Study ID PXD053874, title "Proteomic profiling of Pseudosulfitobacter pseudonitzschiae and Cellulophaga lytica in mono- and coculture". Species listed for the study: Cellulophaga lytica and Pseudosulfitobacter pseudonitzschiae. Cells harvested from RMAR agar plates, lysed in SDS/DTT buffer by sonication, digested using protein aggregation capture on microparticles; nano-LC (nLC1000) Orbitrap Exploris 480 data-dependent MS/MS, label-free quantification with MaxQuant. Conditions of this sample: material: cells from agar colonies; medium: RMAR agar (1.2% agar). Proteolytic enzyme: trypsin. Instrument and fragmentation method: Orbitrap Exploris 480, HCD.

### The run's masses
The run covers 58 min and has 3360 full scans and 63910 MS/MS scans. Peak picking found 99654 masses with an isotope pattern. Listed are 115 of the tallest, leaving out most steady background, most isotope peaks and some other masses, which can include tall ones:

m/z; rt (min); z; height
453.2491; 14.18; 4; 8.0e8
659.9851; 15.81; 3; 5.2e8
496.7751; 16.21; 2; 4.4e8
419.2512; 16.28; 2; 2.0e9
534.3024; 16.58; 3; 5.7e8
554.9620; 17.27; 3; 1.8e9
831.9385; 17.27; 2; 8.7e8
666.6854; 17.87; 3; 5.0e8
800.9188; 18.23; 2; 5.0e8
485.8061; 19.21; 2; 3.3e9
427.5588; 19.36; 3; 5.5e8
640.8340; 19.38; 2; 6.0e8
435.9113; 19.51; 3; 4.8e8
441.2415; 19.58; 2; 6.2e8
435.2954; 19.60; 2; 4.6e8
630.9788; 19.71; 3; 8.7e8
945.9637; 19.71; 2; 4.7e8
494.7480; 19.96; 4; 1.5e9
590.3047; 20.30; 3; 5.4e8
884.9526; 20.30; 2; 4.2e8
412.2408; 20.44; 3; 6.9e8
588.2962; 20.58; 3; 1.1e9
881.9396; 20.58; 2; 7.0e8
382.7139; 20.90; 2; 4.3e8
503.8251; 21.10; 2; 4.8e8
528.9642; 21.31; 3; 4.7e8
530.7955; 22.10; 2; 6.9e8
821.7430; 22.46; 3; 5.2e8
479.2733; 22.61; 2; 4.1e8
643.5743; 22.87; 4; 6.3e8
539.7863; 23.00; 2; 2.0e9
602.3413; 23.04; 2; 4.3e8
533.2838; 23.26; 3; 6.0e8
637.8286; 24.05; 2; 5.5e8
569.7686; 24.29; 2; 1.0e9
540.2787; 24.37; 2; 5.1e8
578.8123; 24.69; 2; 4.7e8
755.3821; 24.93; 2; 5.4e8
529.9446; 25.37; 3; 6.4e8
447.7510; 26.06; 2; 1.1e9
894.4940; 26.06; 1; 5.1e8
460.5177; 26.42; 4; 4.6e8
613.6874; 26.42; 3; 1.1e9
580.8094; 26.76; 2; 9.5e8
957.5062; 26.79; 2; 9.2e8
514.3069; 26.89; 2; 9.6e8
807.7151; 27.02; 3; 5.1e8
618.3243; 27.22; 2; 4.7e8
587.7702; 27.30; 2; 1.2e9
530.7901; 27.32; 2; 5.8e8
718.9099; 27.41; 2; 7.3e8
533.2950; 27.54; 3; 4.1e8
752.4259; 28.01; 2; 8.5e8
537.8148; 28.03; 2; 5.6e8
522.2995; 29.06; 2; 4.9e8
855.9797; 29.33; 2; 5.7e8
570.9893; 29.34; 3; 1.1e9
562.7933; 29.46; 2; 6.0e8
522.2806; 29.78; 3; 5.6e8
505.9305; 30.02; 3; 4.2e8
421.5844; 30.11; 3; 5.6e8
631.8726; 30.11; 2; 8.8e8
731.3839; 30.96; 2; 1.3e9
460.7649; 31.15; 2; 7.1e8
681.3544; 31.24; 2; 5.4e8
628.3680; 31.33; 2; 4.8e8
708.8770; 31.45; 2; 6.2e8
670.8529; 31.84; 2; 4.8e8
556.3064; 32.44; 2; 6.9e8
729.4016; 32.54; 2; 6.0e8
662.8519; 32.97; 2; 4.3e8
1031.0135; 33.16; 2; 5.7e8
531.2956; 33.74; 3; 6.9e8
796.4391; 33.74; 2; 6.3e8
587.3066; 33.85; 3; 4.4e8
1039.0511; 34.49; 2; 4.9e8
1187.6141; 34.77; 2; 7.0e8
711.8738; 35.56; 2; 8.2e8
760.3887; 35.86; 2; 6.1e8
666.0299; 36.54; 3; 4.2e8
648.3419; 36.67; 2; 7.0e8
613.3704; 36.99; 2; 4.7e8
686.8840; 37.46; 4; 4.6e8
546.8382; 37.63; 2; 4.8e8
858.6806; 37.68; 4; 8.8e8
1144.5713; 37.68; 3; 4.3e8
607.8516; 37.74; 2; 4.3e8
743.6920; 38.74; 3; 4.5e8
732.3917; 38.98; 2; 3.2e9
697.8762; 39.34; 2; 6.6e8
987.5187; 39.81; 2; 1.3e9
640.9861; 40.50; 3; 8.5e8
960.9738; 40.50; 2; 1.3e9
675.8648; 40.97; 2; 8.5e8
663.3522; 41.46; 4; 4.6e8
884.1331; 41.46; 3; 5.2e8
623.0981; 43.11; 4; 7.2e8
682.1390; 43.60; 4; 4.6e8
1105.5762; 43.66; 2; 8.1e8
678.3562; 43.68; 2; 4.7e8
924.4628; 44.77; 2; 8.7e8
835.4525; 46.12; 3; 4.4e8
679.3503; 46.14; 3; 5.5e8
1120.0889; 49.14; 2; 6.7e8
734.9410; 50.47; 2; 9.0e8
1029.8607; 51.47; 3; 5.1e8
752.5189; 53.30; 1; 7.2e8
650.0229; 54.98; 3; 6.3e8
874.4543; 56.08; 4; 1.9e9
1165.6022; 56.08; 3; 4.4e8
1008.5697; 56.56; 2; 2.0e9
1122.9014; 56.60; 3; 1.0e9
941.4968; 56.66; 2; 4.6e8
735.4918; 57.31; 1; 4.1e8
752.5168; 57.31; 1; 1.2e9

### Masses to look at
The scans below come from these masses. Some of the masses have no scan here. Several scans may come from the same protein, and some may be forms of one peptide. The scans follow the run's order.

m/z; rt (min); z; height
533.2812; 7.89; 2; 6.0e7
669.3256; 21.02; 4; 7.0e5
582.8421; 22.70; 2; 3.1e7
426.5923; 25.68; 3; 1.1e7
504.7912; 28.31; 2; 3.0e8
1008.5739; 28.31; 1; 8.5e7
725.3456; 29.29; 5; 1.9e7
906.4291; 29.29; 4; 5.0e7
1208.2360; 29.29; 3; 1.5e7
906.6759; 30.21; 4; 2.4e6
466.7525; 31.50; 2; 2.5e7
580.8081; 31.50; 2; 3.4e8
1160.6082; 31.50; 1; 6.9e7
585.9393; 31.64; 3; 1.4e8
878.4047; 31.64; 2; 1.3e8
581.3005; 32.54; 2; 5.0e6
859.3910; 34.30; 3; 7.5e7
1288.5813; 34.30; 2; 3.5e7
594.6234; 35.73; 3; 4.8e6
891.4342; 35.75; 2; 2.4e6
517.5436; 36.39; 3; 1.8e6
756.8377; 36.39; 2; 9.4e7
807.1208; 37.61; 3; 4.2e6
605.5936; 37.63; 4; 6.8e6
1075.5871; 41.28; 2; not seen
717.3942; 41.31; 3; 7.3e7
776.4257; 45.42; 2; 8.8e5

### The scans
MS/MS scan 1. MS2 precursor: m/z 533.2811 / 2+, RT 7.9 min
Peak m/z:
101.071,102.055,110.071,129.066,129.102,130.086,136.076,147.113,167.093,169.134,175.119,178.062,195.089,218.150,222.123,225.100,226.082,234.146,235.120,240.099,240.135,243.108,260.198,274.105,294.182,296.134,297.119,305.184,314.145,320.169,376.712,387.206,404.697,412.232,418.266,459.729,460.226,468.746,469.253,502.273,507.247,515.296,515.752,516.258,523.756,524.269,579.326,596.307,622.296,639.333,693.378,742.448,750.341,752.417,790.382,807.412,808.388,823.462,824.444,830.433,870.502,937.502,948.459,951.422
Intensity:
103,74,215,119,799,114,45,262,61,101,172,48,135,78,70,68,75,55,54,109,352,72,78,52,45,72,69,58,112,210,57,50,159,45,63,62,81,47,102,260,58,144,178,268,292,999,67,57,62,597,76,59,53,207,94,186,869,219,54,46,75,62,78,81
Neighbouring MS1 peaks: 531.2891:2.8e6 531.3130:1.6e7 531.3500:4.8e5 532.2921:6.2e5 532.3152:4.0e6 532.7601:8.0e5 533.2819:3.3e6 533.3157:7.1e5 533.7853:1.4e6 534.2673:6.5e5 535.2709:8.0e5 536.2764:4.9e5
Plausible peptides: {"QNAIHNNVR": "99%"}
From: TonB-dependent receptor plug (Celly_2491, F0RI27)
Marked peaks:
524.269: parent-18^2
639.333: y5
502.273: y4
823.462: y7
110.071: Imm-H
320.169: y5^2
752.417: y6
175.119: y1
314.145: b3
101.071: a1
469.253: y8^2
226.082: b2-17
243.108: b2
296.134: b3-18
297.119: b3-17
225.100: b2-18
937.502: y8
376.712: y6^2
412.232: y7^2

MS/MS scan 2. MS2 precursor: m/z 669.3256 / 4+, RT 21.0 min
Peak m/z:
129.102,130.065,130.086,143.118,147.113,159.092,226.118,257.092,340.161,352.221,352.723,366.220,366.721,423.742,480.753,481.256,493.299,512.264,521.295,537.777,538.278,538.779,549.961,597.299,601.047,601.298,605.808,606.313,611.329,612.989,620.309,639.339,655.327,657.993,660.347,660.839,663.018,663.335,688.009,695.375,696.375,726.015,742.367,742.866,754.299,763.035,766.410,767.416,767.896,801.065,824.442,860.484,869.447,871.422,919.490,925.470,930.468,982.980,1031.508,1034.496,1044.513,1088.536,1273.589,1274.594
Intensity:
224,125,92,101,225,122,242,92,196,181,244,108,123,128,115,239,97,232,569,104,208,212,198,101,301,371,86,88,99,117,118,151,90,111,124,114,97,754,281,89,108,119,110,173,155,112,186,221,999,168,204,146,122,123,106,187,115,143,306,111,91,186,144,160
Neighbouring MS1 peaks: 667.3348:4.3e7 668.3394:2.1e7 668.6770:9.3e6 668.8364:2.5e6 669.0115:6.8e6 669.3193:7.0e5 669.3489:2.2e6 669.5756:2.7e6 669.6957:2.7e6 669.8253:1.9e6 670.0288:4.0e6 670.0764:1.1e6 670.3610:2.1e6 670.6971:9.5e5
Plausible peptides: {"WSPQNPDSDIPTDRQNAIHNNVR": "90%"}
From: TonB-dependent receptor plug (Celly_2491, F0RI27)
Marked peaks:
767.896: y13^2
601.298: y21^4 iso1
1031.508: y18^2
601.047: y21^4
688.009: y18^3
512.264: y13^3
824.442: y14^2
549.961: y14^3
340.161: int PQN
925.470: y16^2
1088.536: y19^2
801.065: y21^3
639.339: y5
982.980: y17^2
159.092: Imm-W
726.015: y19^3
763.035: b20^3
611.329: y10^2

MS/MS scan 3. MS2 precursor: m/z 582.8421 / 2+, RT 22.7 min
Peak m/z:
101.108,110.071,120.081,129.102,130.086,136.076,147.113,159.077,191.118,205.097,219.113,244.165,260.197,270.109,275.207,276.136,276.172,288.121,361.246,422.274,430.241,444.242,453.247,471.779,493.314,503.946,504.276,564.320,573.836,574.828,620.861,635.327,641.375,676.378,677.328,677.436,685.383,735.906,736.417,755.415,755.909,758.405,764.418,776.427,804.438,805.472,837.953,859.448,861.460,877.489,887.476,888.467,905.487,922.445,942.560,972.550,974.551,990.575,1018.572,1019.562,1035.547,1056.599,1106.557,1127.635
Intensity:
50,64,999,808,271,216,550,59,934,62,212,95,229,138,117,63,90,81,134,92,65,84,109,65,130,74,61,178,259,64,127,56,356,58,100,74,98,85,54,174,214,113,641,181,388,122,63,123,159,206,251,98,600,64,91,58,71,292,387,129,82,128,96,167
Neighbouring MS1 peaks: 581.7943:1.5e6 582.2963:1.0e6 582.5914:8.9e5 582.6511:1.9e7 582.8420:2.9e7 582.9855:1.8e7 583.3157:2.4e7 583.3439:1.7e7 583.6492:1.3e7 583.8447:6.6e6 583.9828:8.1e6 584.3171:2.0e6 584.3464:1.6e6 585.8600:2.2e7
Plausible peptides: {"RNISLGYTLK": "70%"}
From: TonB-dependent receptor plug (Celly_2491, F0RI27), if the peptide is right
Marked peaks:
129.102: y1-18
764.418: y7-17
905.487: b8
147.113: y1
804.438: b7
1018.572: b9
641.375: b6
990.575: a9
130.086: y1-17
573.836: parent-18^2
887.476: b8-18
260.197: y2
136.076: Imm-Y
877.489: a8
361.246: y3
453.247: b8^2
888.467: b8-17
444.242: b8-18^2
101.108: Imm-K

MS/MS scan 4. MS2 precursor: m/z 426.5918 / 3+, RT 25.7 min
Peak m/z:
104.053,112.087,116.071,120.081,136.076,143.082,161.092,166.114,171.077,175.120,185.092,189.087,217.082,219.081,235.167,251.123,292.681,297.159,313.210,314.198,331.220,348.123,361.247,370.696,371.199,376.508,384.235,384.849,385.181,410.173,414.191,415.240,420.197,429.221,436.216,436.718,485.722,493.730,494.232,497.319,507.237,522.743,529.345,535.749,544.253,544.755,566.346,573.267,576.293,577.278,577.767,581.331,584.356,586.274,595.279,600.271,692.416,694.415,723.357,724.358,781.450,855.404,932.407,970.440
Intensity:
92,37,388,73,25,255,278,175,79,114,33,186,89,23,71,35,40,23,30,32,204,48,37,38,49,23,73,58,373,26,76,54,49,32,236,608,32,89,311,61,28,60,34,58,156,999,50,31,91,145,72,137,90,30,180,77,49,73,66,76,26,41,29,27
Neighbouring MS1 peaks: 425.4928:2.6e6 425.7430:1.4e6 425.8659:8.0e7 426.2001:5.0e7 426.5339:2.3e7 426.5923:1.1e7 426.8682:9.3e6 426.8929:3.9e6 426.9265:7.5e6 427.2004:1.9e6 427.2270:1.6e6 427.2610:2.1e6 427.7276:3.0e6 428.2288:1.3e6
Plausible peptides: {"IRNISLGYTLK": "90%"}
From: TonB-dependent receptor plug (Celly_2491, F0RI27)
Marked peaks:
581.331: y5
584.356: b5
384.235: b3
694.415: y6
497.319: b4
566.346: b5-18
292.681: b5^2
112.087: Imm-R-17
361.247: y3
781.450: y7
136.076: Imm-Y

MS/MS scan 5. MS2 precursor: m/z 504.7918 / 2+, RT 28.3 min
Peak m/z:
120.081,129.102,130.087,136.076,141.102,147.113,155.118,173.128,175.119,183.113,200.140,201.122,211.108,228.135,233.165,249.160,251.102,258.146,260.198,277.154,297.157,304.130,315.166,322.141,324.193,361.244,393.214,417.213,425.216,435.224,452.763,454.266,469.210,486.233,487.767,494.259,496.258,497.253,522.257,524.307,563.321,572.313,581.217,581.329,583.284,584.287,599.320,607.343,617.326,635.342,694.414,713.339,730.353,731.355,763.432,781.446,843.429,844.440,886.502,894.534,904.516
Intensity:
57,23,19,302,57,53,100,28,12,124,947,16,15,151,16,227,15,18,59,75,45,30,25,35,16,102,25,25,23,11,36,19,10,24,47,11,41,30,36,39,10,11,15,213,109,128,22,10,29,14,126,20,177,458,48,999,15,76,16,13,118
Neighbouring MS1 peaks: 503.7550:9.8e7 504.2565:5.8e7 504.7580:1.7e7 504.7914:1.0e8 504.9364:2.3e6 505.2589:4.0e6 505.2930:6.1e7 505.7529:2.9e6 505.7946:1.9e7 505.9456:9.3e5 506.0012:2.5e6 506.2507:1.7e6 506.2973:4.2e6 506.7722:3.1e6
Compared with scan 4, the neutral mass is about 269.18 Da lighter. Recurring here: that scan's y3, y5, y6 and y7. Shifted by that mass: that scan's b4 to 228.135 (b2 here), b5 to 315.166 (b3 here).
Plausible peptides: {"NISLGYTLK": "99%"}
From: TonB-dependent receptor plug (Celly_2491, F0RI27)
Marked peaks:
781.446: y7
200.140: a2
136.076: Imm-Y
581.329: y5
228.135: b2
694.414: y6
183.113: int IS-18
361.244: y3
260.198: y2
147.113: y1
763.432: y7-18
297.157: b3-18
524.307: y4
322.141: int GYT
304.130: int GYT-18
173.128: int IS-28
315.166: b3
129.102: y1-18
130.087: y1-17
258.146: int SLG
201.122: int IS
211.108: b2-17
894.534: y8
435.224: int LGYT
563.321: y5-18

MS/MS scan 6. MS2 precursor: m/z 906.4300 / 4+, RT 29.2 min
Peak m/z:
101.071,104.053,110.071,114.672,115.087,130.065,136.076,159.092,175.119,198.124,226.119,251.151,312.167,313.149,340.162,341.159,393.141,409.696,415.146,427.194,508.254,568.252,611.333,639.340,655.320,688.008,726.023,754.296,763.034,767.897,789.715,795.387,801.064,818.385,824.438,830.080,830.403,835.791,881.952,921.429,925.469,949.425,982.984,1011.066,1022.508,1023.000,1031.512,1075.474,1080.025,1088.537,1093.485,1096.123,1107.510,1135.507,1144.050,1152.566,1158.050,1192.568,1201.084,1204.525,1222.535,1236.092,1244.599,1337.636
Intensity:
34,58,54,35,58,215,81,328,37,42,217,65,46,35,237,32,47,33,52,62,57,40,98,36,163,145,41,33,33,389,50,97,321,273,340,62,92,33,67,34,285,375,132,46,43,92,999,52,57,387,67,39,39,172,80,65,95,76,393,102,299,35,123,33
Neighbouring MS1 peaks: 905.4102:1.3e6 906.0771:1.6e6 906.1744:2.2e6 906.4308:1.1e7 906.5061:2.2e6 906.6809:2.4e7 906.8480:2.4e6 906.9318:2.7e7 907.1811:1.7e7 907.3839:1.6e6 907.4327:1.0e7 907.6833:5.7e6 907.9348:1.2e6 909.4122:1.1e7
Relative to scan 2, the neutral mass is about 948.42 Da heavier. Recurring here: scan 2's y14^2, y16^2, y17^2, y18^2, y18^3, y19^2, y19^3 and y21^3.
Plausible peptides: {"HLEQFYMWSPQNPDSDIPTDRQNAIHNNVR": "99%"}
From: TonB-dependent receptor plug (Celly_2491, F0RI27)
Marked peaks:
1031.512: y18^2
1201.084: y21^2
767.897: y13^2
1088.537: y19^2
949.425: b7
824.438: y14^2
159.092: Imm-W
801.064: y21^3
1222.535: b9
925.469: y16^2
818.385: b6
340.162: int PQN
226.119: int PQ
1135.507: b8
655.320: b5
688.008: y18^3
982.984: y17^2
1244.599: y22^2
1204.525: b9-18
611.333: y10^2
1023.000: y18-17^2
136.076: Imm-Y
1144.050: y20-17^2
1192.568: y21-17^2
1093.485: b18^2
881.952: y15^2
251.151: b2
1152.566: y20^2
427.194: int SPQN
830.080: y22^3
104.053: Imm-M
508.254: b4
1080.025: y19-17^2
110.071: Imm-H
415.146: int PDSD
1022.508: y18-18^2
198.124: int PQ-28
726.023: y19^3
568.252: b8^2
1107.510: a8
175.119: y1
639.340: y5
313.149: int SPQ
1236.092: y22-17^2
101.071: Imm-Q
921.429: a7
1337.636: y23^2
409.696: b6^2

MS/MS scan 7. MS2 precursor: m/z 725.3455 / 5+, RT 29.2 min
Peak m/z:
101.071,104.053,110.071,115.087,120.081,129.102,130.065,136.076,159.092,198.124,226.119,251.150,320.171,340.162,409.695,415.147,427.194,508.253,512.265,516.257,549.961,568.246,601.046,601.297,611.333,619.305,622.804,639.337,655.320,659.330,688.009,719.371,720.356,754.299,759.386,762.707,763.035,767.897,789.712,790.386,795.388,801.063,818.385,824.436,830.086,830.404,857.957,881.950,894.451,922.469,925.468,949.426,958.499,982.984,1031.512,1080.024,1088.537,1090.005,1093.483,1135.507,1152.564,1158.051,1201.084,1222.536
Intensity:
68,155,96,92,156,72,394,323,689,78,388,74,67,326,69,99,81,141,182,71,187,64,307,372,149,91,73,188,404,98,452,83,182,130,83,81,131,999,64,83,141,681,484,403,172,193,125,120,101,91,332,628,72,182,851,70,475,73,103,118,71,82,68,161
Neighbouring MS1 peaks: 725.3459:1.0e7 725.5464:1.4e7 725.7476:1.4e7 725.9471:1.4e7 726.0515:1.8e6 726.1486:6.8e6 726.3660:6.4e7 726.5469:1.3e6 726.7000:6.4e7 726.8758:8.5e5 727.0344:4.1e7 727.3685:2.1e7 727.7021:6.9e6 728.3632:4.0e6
The same neutral mass as scan 6, at another charge and at about the same time. Shared peaks include scan 6's y16^2, y17^2, y18^2, y18^3, y19^2, y20^2, y21^2 and y21^3.
Plausible peptides: {"HLEQFYMWSPQNPDSDIPTDRQNAIHNNVR": "99%"}
From: TonB-dependent receptor plug (Celly_2491, F0RI27)
Marked peaks:
767.897: y13^2
1031.512: y18^2
159.092: Imm-W
801.063: y21^3
949.426: b7
818.385: b6
1088.537: y19^2
688.009: y18^3
655.320: b5
824.436: y14^2
226.119: int PQ
925.468: y16^2
340.162: int PQN
136.076: Imm-Y
639.337: y5
549.961: y14^3
512.265: y13^3
982.984: y17^2
1222.536: b9
120.081: Imm-F
104.053: Imm-M
611.333: y10^2
508.253: b4
881.950: y15^2
1135.507: b8
1093.483: b18^2
415.147: int PDSD
110.071: Imm-H
759.386: y13-17^2
790.386: a6
719.371: y12^2
427.194: int SPQN
198.124: int PQ-28
251.150: b2
1152.564: y20^2
1080.024: y19-17^2
409.695: b6^2
101.071: Imm-Q
1201.084: y21^2
320.171: y5^2

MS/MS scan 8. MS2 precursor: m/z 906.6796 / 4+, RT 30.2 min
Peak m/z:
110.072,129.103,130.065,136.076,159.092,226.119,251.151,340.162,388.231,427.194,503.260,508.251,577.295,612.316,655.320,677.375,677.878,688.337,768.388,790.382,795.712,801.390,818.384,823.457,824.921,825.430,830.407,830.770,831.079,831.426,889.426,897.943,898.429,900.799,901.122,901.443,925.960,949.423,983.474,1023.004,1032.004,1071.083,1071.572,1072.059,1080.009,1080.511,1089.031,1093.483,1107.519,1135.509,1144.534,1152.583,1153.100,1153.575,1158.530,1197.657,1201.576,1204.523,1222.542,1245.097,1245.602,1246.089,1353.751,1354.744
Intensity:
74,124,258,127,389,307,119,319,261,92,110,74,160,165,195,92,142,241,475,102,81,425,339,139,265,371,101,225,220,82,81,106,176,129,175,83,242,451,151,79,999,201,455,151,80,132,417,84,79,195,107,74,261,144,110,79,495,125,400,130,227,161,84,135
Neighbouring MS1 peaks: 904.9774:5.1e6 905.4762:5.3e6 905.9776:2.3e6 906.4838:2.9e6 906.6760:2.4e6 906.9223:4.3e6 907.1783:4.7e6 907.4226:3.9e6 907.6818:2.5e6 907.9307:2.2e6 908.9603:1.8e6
Against scan 7, this peptide measures about 1.00 Da heavier. The peaks in common include that scan's b2, b4, b5, b6, b7, b8, b9 and b18^2. Shifted by that mass, divided by the ion's charge: that scan's y13^2 to 768.388, y14^2 to 824.921, y16^2 to 925.960, y17^2 to 983.474, y18^2 to 1032.004.
Plausible peptides: {"HLEQFYMWSPQNPDSDIPTDRQNAIHN[Deamidated]NVR": "50%", "HLEQFYMWSPQNPDSDIPTDRQN[Deamidated]AIHNNVR": "35%", "HLEQFYMWSPQNPDSDIPTDRQ[Deamidated]NAIHNNVR": "10%"}
From: TonB-dependent receptor plug (Celly_2491, F0RI27)
Marked peaks (top candidate):
1032.004: y18^2
1201.576: y21^2
768.388: y13^2
949.423: b7
801.390: y21^3
1089.031: y19^2
1222.542: b9
159.092: Imm-W
825.430: y14^2 iso1
818.384: b6
340.162: int PQN
226.119: int PQ
824.921: y14^2
388.231: y3
925.960: y16^2
688.337: y18^3
1245.602: y22^2 iso1
655.320: b5
1135.509: b8
983.474: y17^2
1080.511: y19-17^2
1245.097: y22^2
136.076: Imm-Y
1204.523: b9-18
251.151: b2
503.260: y4
1144.534: y20-17^2
830.407: y22^3
427.194: int SPQN
1093.483: b18^2
1080.009: y19-18^2
1023.004: y18-18^2
508.251: b4
110.072: Imm-H

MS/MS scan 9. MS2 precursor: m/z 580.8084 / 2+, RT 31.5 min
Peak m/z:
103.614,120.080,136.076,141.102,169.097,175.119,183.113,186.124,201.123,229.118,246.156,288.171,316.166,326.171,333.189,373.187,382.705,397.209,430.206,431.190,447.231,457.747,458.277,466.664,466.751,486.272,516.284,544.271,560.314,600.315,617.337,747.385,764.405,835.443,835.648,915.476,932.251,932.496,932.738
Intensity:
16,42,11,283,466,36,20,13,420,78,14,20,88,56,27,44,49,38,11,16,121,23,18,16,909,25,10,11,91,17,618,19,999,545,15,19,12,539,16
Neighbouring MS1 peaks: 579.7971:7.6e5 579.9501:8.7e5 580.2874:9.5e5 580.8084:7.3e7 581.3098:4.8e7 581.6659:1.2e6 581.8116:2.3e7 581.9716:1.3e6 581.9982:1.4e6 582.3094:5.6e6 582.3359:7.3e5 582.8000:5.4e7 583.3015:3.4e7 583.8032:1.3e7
Plausible peptides: {"DLPAFGLNSAR": "99%"}
From: TonB-dependent receptor plug (Celly_2491, F0RI27)
Marked peaks:
764.405: y7
466.751: y9^2
617.337: y6
835.443: y8
932.496: y9
169.097: int PA
201.123: a2
141.102: int PA-28
447.231: y4
560.314: y5
316.166: int PAF
229.118: b2
326.171: b3
382.705: y7^2
373.187: int PAFG
120.080: Imm-F
397.209: b4
175.119: y1
333.189: y3
486.272: int PAFGL
457.747: y9-18^2
915.476: y9-17
747.385: y7-17
600.315: y6-17
246.156: y2
430.206: y4-17
544.271: b5
516.284: a5

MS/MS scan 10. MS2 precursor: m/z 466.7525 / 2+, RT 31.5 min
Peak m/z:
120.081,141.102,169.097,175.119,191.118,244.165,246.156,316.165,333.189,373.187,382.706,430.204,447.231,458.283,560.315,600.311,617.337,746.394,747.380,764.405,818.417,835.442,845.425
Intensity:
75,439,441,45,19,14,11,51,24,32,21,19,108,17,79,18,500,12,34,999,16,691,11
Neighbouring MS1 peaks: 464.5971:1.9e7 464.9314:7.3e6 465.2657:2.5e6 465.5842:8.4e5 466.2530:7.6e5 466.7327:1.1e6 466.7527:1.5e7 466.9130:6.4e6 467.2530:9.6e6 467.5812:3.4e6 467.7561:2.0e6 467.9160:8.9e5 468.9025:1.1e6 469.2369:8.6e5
Relative to scan 9, the neutral mass is about 228.11 Da lighter. The two peak together, so the shorter may have broken off the longer in the ion source. Shared peaks include scan 9's y2, y3, y4, y5, y6, y7, y7^2 and y8. Moved by the same mass: that scan's b4 to 169.097 (b2 here), b5 to 316.165 (b3 here).
Plausible peptides: {"PAFGLNSAR": "99%"}
From: TonB-dependent receptor plug (Celly_2491, F0RI27)
Marked peaks:
764.405: y7
835.442: y8
617.337: y6
169.097: b2
141.102: a2
447.231: y4
560.315: y5
120.081: Imm-F
316.165: b3
175.119: y1
747.380: y7-17
373.187: b4
333.189: y3
382.706: y7^2
430.204: y4-17
600.311: b6
818.417: y8-17
746.394: y7-18
246.156: y2

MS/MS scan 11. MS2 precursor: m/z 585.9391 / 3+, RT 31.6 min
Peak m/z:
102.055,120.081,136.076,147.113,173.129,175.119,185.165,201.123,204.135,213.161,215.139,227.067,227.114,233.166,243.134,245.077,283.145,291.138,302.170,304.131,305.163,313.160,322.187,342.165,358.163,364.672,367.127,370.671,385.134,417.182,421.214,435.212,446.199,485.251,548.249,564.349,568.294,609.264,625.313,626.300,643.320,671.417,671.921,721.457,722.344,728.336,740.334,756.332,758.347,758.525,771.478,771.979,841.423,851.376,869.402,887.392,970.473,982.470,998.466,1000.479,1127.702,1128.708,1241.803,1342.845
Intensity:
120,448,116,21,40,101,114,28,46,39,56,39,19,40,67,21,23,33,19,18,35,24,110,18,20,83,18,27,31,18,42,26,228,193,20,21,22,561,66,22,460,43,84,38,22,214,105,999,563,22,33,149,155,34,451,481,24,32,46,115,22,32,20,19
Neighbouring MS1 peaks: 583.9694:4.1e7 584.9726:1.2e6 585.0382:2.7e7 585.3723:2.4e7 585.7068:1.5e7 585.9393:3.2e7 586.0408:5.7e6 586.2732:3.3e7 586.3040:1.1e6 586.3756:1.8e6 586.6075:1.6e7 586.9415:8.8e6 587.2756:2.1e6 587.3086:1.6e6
Plausible peptides: {"SRSDYFLEDGTYFR": "99%"}
From: TonB-dependent receptor plug (Celly_2491, F0RI27)
Marked peaks:
756.332: b6
758.347: y6
609.264: b5
887.392: y7
643.320: y5
120.081: Imm-F
446.199: b4
728.336: a6
485.251: y3
102.055: Imm-E
136.076: Imm-Y
1000.479: y8
322.187: y2
740.334: y6-18
175.119: y1
243.134: int LE
625.313: y5-18
215.139: int LE-28
998.466: b8
227.067: int ED-18
305.163: y2-17
982.470: y8-18
370.671: y6-18^2
435.212: b7^2
313.160: b3-18
626.300: y5-17
568.294: y4-18
245.077: int ED
358.163: int LED
227.114: b2-17

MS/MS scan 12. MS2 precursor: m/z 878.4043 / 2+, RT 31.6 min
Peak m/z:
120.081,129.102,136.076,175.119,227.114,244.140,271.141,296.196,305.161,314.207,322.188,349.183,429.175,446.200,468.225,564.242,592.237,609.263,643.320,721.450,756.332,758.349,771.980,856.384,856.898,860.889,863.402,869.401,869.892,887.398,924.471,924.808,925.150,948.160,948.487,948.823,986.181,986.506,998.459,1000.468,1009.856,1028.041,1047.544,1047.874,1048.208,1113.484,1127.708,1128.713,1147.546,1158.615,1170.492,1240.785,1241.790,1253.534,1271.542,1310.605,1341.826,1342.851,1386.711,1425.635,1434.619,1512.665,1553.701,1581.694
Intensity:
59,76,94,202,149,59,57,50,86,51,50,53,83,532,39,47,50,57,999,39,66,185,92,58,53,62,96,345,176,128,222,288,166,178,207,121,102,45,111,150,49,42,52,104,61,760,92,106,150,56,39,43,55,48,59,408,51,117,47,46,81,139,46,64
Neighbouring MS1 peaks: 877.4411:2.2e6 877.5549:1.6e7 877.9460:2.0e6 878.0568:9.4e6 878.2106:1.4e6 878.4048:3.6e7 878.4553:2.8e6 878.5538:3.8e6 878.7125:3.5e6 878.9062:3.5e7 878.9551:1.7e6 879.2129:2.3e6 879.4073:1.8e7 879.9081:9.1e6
The same neutral mass as scan 11, in a different charge state and at about the same time. The peaks in common include scan 11's b6, b8, y1, y2, y5, y6, y7 and y8.
Plausible peptides: {"SRSDYFLEDGTYFR": "99%"}
From: TonB-dependent receptor plug (Celly_2491, F0RI27)
Marked peaks:
643.320: y5
1113.484: b9
446.200: b4
1310.605: y10
175.119: y1
758.349: y6
869.892: parent-17^2
1147.546: y9
1000.468: y8
227.114: b2-17
1512.665: y12
887.398: y7
998.459: b8
136.076: Imm-Y
305.161: y2-17
429.175: b4-17
1434.619: b12
756.332: b6
1581.694: b13
244.140: b2
120.081: Imm-F
609.263: b5
592.237: b5-17
322.188: y2
1253.534: b11-18
1425.635: y11
1553.701: a13
468.225: y3-17

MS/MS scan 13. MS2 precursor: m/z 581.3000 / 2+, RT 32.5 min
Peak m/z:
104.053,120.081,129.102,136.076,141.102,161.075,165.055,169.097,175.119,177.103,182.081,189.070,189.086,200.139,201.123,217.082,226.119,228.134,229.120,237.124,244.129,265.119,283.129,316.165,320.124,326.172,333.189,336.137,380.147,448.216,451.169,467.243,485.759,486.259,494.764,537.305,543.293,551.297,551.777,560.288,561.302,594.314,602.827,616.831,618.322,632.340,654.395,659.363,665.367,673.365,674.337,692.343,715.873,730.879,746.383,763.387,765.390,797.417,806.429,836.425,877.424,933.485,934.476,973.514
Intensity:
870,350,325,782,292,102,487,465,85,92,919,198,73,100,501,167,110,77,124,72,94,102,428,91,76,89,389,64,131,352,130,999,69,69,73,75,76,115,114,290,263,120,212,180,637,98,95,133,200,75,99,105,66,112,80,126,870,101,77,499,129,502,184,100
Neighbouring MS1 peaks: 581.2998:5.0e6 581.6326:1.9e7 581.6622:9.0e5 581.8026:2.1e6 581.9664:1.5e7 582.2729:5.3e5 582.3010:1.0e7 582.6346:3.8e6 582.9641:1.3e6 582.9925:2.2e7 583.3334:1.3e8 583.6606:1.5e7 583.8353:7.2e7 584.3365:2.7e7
Relative to scan 9, this peptide measures about 0.98 Da heavier. The peaks in common include that scan's b2, b3, y1 and y3. Shifted by that mass: scan 9's y4 to 448.216, y5 to 561.302, y6 to 618.322, y7 to 765.390, y8 to 836.425.
Plausible peptides: {"DLPAFGLN[Deamidated]SAR": "99%"}
From: TonB-dependent receptor plug (Celly_2491, F0RI27)
Marked peaks:
467.243: y9^2
765.390: y7
618.322: y6
933.485: y9
201.123: a2
836.425: y8
333.189: y3
448.216: y4
120.081: Imm-F
561.302: y5
229.120: b2
316.165: y3-17
326.172: b3
175.119: y1
543.293: y5-18

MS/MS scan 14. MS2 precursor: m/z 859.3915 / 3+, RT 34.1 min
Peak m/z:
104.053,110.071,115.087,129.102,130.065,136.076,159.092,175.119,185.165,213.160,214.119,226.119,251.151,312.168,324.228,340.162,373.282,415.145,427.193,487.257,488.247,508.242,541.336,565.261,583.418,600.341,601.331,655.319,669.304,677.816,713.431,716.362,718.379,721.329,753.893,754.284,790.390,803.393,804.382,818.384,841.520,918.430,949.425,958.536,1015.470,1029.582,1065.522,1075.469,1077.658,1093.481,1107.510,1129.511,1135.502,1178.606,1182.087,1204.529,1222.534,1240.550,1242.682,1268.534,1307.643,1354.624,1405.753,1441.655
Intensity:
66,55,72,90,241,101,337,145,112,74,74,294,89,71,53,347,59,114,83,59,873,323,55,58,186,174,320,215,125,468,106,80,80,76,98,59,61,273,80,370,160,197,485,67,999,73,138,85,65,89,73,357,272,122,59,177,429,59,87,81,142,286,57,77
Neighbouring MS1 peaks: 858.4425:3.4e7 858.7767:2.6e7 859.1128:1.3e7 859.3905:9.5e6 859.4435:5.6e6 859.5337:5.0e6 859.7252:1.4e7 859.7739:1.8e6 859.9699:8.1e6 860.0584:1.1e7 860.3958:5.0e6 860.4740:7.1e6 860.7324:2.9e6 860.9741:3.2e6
Compared with scan 6, the neutral mass is about 1046.54 Da lighter. Shared peaks include scan 6's b2, b5, b6, b7, b8, b9, b18^2 and y1. Shifted by that mass, divided by the ion's charge: that scan's y19^2 to 565.261 (y10^2 here), y21^2 to 677.816 (y12^2 here), y22^2 to 721.329 (y13^2 here).
Plausible peptides: {"HLEQFYMWSPQNPDSDIPTDR": "99%"}
From: TonB-dependent receptor plug (Celly_2491, F0RI27)
Marked peaks:
1015.470: y9
488.247: y4
949.425: b7
677.816: y12^2
1222.534: b9
818.384: b6
1129.511: y10
340.162: int PQN
159.092: Imm-W
601.331: y5
226.119: int PQ
1354.624: y12
803.393: y7
1135.502: b8
655.319: b5
1204.529: b9-18
175.119: y1
669.304: y12-17^2
415.145: int PDSD
136.076: Imm-Y
251.151: b2
1093.481: b18^2
427.193: int SPQN
716.362: y6
1441.655: y13
721.329: y13^2
1107.510: a8
104.053: Imm-M
790.390: a6
1240.550: y11-17
565.261: y10^2
110.071: Imm-H

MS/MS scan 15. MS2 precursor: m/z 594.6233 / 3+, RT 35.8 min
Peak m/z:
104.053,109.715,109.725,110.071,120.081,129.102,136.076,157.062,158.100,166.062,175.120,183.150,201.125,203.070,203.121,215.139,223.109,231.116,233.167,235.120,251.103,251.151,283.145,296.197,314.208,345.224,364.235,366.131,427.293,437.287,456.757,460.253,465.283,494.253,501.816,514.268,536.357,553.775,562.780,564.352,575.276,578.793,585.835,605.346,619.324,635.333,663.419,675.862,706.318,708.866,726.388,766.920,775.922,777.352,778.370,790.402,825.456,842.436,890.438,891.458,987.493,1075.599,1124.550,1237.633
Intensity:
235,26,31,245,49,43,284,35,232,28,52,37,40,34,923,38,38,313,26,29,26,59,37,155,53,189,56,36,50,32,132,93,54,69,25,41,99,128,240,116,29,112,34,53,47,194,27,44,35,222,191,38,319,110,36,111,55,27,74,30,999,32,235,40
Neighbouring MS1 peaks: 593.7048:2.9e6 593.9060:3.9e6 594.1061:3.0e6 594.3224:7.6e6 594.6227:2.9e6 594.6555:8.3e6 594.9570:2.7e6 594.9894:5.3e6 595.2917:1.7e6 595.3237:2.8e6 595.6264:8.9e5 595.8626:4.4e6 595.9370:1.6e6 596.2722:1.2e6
Plausible peptides: {"SDYFLEDGTYFRIR": "99%"}
From: TonB-dependent receptor plug (Celly_2491, F0RI27)
Marked peaks:
136.076: Imm-Y
708.866: y11^2
635.333: y10^2
456.757: y7^2
578.793: y9^2
790.402: y12^2
175.120: y1
120.081: Imm-F
514.268: y8^2
366.131: b3
203.070: b2

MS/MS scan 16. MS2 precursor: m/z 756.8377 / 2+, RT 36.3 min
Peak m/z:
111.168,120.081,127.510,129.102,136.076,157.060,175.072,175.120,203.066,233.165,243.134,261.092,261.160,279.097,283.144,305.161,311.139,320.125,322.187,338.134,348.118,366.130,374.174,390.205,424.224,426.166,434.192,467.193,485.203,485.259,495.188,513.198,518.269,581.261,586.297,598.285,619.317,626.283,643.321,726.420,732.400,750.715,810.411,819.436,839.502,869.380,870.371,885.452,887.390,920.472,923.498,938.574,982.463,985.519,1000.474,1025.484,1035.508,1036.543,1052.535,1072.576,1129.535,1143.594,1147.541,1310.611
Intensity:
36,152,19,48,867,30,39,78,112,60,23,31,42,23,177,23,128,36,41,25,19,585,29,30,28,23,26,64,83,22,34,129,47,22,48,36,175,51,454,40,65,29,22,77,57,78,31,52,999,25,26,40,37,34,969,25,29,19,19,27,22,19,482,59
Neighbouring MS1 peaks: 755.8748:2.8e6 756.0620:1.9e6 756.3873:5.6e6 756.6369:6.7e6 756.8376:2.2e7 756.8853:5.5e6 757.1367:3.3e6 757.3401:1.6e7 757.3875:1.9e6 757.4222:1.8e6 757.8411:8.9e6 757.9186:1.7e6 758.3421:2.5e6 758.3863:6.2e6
Compared with scan 12, the neutral mass is about 243.13 Da lighter. The peaks in common include scan 12's y1, y2, y5, y7, y8, y9 and y10. Moved by the same mass: scan 12's b4 to 203.066 (b2 here), b5 to 366.130 (b3 here), b6 to 513.198 (b4 here).
Plausible peptides: {"SDYFLEDGTYFR": "99%"}
From: TonB-dependent receptor plug (Celly_2491, F0RI27)
Marked peaks:
887.390: y7
1000.474: y8
136.076: Imm-Y
366.130: b3
1147.541: y9
643.321: y5
283.144: int YF-28
120.081: Imm-F
513.198: b4
311.139: int YF
203.066: b2
485.203: a4
175.120: y1
869.380: y7-18
233.165: int FL-28
1310.611: y10
626.283: b5
586.297: y4
261.160: int FL
322.187: y2
175.072: a2
982.463: y8-18
598.285: a5
495.188: b4-18
870.371: y7-17
390.205: int FLE
424.224: int YFL
338.134: a3
426.166: int DYF
305.161: y2-17
279.097: int DY
243.134: int LE
1129.535: y9-18
348.118: b3-18
Probably co-isolated: KGAILENIVMDDKGAVDFADTSITQNTR [z=4] - y4 518.269, y5 619.317, b7 726.420, y6 732.400, y7 819.436, b8 839.502, y9 1035.508

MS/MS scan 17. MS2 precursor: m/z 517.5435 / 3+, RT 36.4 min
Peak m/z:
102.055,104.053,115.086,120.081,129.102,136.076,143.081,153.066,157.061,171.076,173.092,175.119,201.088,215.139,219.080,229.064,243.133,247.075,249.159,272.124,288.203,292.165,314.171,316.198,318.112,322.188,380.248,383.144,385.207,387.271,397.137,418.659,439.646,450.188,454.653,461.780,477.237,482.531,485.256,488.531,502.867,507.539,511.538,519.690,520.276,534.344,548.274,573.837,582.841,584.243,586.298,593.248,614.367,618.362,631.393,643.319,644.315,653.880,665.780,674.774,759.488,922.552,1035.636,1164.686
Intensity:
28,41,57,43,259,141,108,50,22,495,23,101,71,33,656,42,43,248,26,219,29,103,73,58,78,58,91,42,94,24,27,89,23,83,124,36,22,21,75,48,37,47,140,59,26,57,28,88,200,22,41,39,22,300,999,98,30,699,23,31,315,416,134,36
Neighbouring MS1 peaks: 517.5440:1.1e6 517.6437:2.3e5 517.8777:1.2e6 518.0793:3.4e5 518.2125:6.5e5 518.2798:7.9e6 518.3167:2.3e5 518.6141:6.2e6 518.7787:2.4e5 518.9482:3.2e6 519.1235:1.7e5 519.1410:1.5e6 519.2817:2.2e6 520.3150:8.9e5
Plausible peptides: {"SDYFLEDGTYFR and a calcium ion in place of two protons (+37.947 Da), position not fixed by the fragments": "40%"}
From: TonB-dependent receptor plug (Celly_2491, F0RI27), if the peptide is right
Marked peaks:
136.076: Imm-Y
511.538: parent-18^3
454.653: y7-17^2
175.119: y1
643.319: y5
450.188: y10^3
485.256: y3
322.188: y2
488.531: y11^3
120.081: Imm-F
586.298: y4
593.248: y9^2
674.774: y10^2
665.780: y10-18^2
584.243: y9-18^2

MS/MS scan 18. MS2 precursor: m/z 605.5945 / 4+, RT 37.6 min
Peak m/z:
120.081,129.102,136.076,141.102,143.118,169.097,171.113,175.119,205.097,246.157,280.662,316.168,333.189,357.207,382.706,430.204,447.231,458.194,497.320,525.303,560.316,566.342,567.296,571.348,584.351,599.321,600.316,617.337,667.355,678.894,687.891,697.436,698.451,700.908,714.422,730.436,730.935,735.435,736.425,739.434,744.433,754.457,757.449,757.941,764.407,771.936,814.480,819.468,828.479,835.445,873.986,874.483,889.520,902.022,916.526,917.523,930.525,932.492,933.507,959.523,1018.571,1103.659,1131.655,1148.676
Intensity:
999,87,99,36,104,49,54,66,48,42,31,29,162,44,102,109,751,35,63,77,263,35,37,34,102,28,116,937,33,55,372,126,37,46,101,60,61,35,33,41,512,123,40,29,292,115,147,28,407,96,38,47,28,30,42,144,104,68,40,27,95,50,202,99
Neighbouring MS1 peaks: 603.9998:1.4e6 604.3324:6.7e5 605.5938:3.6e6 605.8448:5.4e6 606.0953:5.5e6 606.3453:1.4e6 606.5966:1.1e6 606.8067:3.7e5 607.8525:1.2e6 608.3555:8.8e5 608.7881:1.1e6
Against scan 9, this peptide measures about 1258.75 Da heavier. Recurring here: scan 9's y3, y4, y5, y6, y7, y7^2, y8 and y9.
Plausible peptides: {"IRNISLGYTLKDLPAFGLNSAR": "99%"}
From: TonB-dependent receptor plug (Celly_2491, F0RI27)
Marked peaks:
120.081: Imm-F
617.337: y6
447.231: y4
744.433: b13^2
828.479: b15^2
687.891: b12^2
764.407: y7
560.316: y5
1131.655: b10
333.189: y3
917.523: b8
697.436: b6
754.457: b7
600.316: y6-17
430.204: y4-17
930.525: b17^2
143.118: int LG-28
382.706: y7^2
584.351: b5
136.076: Imm-Y
835.445: y8
1018.571: b9
932.492: y9
175.119: y1
497.320: b4
171.113: int LG
1103.659: a10
169.097: int PA
205.097: int FG
246.157: y2
141.102: int PA-28
735.435: b13-18^2
566.342: b5-18
280.662: y5^2
902.022: b16^2
316.168: int PAF
599.321: y6-18
819.468: b15-18^2

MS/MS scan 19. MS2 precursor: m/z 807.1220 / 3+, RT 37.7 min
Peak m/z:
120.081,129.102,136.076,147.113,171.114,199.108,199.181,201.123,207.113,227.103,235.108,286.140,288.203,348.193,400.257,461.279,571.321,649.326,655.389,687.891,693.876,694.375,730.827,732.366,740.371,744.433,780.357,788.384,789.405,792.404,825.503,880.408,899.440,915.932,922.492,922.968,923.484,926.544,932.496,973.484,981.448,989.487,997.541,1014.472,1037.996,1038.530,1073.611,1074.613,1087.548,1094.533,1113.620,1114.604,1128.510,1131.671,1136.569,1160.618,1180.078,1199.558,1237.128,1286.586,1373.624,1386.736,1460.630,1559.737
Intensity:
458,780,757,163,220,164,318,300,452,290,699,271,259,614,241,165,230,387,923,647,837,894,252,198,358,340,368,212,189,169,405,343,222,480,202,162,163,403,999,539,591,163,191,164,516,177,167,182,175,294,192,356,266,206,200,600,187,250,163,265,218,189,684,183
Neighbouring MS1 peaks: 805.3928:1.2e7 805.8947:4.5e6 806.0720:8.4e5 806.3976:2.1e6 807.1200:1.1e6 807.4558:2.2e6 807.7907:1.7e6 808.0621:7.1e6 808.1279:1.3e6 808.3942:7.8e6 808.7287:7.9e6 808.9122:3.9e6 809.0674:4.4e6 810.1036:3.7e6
The same neutral mass as scan 18, in a different charge state and at about the same time. The peaks in common include scan 18's b12^2, b13^2 and y9.
Plausible peptides: {"IRNISLGYTLKDLPAFGLNSAR": "60%"}
From: TonB-dependent receptor plug (Celly_2491, F0RI27), if the peptide is right
Marked peaks:
932.496: y9
136.076: Imm-Y
687.891: b12^2
1160.618: y11
120.081: Imm-F
744.433: b13^2

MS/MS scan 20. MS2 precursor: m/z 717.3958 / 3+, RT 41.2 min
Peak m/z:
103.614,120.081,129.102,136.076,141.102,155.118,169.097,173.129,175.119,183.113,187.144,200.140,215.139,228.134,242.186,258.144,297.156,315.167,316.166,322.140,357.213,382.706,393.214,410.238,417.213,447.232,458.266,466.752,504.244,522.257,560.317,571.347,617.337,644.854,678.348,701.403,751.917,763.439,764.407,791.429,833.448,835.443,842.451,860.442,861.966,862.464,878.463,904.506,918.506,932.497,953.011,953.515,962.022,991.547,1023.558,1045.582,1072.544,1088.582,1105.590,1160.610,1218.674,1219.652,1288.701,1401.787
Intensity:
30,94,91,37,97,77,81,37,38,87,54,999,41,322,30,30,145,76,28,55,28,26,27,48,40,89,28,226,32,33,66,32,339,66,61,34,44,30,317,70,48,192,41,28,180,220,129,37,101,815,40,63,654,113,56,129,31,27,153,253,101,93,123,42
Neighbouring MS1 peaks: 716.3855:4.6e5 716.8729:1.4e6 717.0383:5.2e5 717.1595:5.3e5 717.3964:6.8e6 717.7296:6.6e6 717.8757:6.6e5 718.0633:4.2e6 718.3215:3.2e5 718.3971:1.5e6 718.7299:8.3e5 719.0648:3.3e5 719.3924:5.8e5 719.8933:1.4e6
Compared with scan 18, the neutral mass is about 269.18 Da lighter. The peaks in common include scan 18's y1, y4, y5, y6, y7, y7^2, y8 and y9. Shifted by that mass: scan 18's b4 to 228.134 (b2 here), b5 to 315.167 (b3 here), b10 to 862.464 (b8 here).
Plausible peptides: {"NISLGYTLKDLPAFGLNSAR": "99%"}
From: TonB-dependent receptor plug (Celly_2491, F0RI27)
Marked peaks:
200.140: a2
932.497: y9
962.022: y18^2
617.337: y6
228.134: b2
764.407: y7
1160.610: y11
466.752: y9^2
862.464: b8
835.443: y8
861.966: y16^2
1105.590: b10
297.156: b3-18
1045.582: y10
1288.701: y12
918.506: y17^2
1218.674: b11
141.102: int PA-28
120.081: Imm-F
447.232: y4
169.097: int PA
315.167: b3
644.854: y12^2
560.317: y5
953.515: y18-17^2
322.140: int GYT
187.144: int TL-28
410.238: b4-18
833.448: y15^2
751.917: y14^2
1401.787: y13
215.139: int TL
953.011: b18^2
175.119: y1
136.076: Imm-Y
701.403: y13^2
242.186: int LK
258.144: int SLG
357.213: int LKD
316.166: int PAF
382.706: y7^2

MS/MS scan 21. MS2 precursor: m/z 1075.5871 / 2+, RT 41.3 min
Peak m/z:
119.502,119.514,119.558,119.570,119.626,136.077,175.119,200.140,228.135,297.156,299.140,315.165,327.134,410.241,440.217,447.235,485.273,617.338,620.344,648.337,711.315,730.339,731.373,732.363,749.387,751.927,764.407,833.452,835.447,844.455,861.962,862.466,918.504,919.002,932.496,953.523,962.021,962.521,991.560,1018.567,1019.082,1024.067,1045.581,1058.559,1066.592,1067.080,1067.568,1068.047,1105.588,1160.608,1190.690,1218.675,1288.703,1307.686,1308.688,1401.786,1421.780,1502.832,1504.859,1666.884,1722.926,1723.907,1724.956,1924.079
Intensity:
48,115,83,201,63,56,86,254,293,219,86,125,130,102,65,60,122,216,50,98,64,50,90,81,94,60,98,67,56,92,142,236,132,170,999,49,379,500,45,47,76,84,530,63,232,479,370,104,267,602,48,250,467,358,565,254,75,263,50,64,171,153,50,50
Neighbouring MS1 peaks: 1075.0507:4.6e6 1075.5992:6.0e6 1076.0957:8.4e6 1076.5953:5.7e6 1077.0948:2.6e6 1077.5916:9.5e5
The same neutral mass as scan 20, at another charge and at about the same time. Shared peaks include scan 20's y11, y12, y13, y14^2, y15^2, y16^2, y17^2 and y18^2.
Plausible peptides: {"NISLGYTLKDLPAFGLNSAR": "99%"}
From: TonB-dependent receptor plug (Celly_2491, F0RI27)
Marked peaks:
932.496: y9
1160.608: y11
1045.581: y10
962.521: y18^2 iso1
1067.080: parent-17^2
1288.703: y12
962.021: y18^2
228.135: b2
1105.588: b10
1502.832: y14
200.140: a2
1401.786: y13
1218.675: b11
862.466: b8
297.156: b3-18
617.338: y6
1722.926: y16
919.002: y17^2 iso1
861.962: y16^2
918.504: y17^2
315.165: b3
485.273: b5
410.241: b4-18
764.407: y7
648.337: b6
749.387: b7
844.455: b8-18
731.373: b7-18
175.119: y1
732.363: b7-17
833.452: y15^2
447.235: y4
751.927: y14^2
835.447: y8
136.077: Imm-Y
620.344: a6
1018.567: y19^2

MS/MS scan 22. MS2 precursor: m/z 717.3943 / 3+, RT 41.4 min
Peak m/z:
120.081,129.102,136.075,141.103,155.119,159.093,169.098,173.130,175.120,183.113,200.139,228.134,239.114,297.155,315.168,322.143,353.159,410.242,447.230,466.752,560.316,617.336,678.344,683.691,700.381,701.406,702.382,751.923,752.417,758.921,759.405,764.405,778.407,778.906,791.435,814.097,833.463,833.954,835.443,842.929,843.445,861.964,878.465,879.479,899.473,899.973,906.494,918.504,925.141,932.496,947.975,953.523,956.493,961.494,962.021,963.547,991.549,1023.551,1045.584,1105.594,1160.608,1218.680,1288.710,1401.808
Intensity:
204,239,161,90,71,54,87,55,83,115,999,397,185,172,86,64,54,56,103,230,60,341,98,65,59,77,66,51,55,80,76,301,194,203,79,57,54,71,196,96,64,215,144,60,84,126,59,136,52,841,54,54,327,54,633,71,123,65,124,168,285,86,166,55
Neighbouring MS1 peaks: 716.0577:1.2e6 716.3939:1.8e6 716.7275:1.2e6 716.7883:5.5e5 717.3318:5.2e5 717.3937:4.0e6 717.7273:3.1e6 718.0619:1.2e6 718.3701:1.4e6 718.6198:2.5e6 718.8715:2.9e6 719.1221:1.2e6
Same neutral mass as scan 21, at another charge and at about the same time. Shared peaks include scan 21's y11, y12, y13, y14^2, y15^2, y16^2, y17^2 and y18^2.
Plausible peptides: {"NISLGYTLKDLPAFGLNSAR": "99%"}
From: TonB-dependent receptor plug (Celly_2491, F0RI27)
Marked peaks:
200.139: a2
932.496: y9
962.021: y18^2
228.134: b2
617.336: y6
764.405: y7
1160.608: y11
466.752: y9^2
861.964: y16^2
120.081: Imm-F
835.443: y8
297.155: b3-18
1105.594: b10
1288.710: y12
136.075: Imm-Y
918.504: y17^2
1045.584: y10
447.230: y4
141.103: int PA-28
169.098: int PA
1218.680: b11
315.168: b3
175.120: y1
701.406: y13^2
322.143: int GYT
560.316: y5
410.242: b4-18
1401.808: y13
833.463: y15^2
953.523: y18-17^2
751.923: y14^2

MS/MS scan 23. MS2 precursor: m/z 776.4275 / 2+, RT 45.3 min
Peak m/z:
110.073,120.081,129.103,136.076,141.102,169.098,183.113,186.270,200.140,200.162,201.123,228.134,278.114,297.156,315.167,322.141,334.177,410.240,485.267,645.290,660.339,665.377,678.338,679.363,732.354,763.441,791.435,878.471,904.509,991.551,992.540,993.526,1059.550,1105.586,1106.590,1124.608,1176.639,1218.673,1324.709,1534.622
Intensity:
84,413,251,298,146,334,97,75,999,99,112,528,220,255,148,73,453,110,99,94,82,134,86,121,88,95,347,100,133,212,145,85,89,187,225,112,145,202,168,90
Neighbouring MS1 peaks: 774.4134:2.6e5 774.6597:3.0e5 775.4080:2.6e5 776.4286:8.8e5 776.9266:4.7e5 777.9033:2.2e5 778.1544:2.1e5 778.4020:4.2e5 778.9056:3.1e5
Compared with scan 5, this peptide measures about 543.27 Da heavier. Shared peaks include scan 5's b2 and b3. Moved by the same mass: scan 5's y3 to 904.509 (y8 here), y5 to 1124.608 (y10 here), y7 to 1324.709 (y12 here).
Plausible peptides: {"NISLGYTLKDLPAF": "99%"}
From: TonB-dependent receptor plug (Celly_2491, F0RI27)
Marked peaks:
200.140: a2
228.134: b2
334.177: y3
120.081: Imm-F
169.098: int PA
136.076: Imm-Y
297.156: b3-18
1106.590: y10-18
1218.673: b11
1105.586: b10
1324.709: y12
315.167: b3
141.102: int PA-28
904.509: y8
201.123: int IS
1124.608: y10
410.240: b4-18
485.267: b5
183.113: int IS-18
732.354: b7-17
322.141: int GYT

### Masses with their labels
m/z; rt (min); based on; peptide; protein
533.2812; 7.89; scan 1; QNAIHNNVR; TonB-dependent receptor plug (F0RI27)
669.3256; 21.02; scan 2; WSPQNPDSDIPTDRQNAIHNNVR; TonB-dependent receptor plug (F0RI27)
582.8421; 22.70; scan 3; RNISLGYTLK (uncertain); TonB-dependent receptor plug (F0RI27), if the peptide is right
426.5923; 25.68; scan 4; IRNISLGYTLK; TonB-dependent receptor plug (F0RI27)
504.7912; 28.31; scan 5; NISLGYTLK; TonB-dependent receptor plug (F0RI27)
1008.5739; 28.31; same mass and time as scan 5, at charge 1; NISLGYTLK; TonB-dependent receptor plug (F0RI27)
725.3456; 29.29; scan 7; HLEQFYMWSPQNPDSDIPTDRQNAIHNNVR; TonB-dependent receptor plug (F0RI27)
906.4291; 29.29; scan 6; HLEQFYMWSPQNPDSDIPTDRQNAIHNNVR; TonB-dependent receptor plug (F0RI27)
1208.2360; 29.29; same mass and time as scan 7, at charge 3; HLEQFYMWSPQNPDSDIPTDRQNAIHNNVR; TonB-dependent receptor plug (F0RI27)
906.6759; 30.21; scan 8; HLEQFYMWSPQNPDSDIPTDRQNAIHN[Deamidated]NVR (site uncertain); TonB-dependent receptor plug (F0RI27)
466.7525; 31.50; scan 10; PAFGLNSAR; TonB-dependent receptor plug (F0RI27)
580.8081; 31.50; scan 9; DLPAFGLNSAR; TonB-dependent receptor plug (F0RI27)
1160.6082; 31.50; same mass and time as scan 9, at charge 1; DLPAFGLNSAR; TonB-dependent receptor plug (F0RI27)
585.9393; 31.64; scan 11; SRSDYFLEDGTYFR; TonB-dependent receptor plug (F0RI27)
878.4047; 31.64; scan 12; SRSDYFLEDGTYFR; TonB-dependent receptor plug (F0RI27)
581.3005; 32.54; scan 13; DLPAFGLN[Deamidated]SAR; TonB-dependent receptor plug (F0RI27)
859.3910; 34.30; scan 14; HLEQFYMWSPQNPDSDIPTDR; TonB-dependent receptor plug (F0RI27)
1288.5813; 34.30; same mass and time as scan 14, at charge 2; HLEQFYMWSPQNPDSDIPTDR; TonB-dependent receptor plug (F0RI27)
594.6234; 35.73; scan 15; SDYFLEDGTYFRIR; TonB-dependent receptor plug (F0RI27)
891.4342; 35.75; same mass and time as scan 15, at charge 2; SDYFLEDGTYFRIR; TonB-dependent receptor plug (F0RI27)
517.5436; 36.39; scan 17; SDYFLEDGTYFR + a calcium ion in place of two protons (+37.947 Da) (site open) (only a guess); TonB-dependent receptor plug (F0RI27), if the peptide is right
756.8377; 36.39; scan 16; SDYFLEDGTYFR; TonB-dependent receptor plug (F0RI27)
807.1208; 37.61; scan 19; IRNISLGYTLKDLPAFGLNSAR (uncertain); TonB-dependent receptor plug (F0RI27), if the peptide is right
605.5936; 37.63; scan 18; IRNISLGYTLKDLPAFGLNSAR; TonB-dependent receptor plug (F0RI27)
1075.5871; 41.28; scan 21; NISLGYTLKDLPAFGLNSAR; TonB-dependent receptor plug (F0RI27)
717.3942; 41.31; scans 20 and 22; NISLGYTLKDLPAFGLNSAR; TonB-dependent receptor plug (F0RI27)
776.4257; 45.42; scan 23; NISLGYTLKDLPAF; TonB-dependent receptor plug (F0RI27)

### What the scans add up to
- Scans 1, 2, 4, 5, 6, 7, 8, 9, 10, 11, 12, 13, 14, 15, 16, 18, 20, 21, 22 and 23: 14 peptides of TonB-dependent receptor plug (Celly_2491, F0RI27). These scans cover residues 912-977 of its 1027 residues. Scans 3, 17 and 19 may belong here too.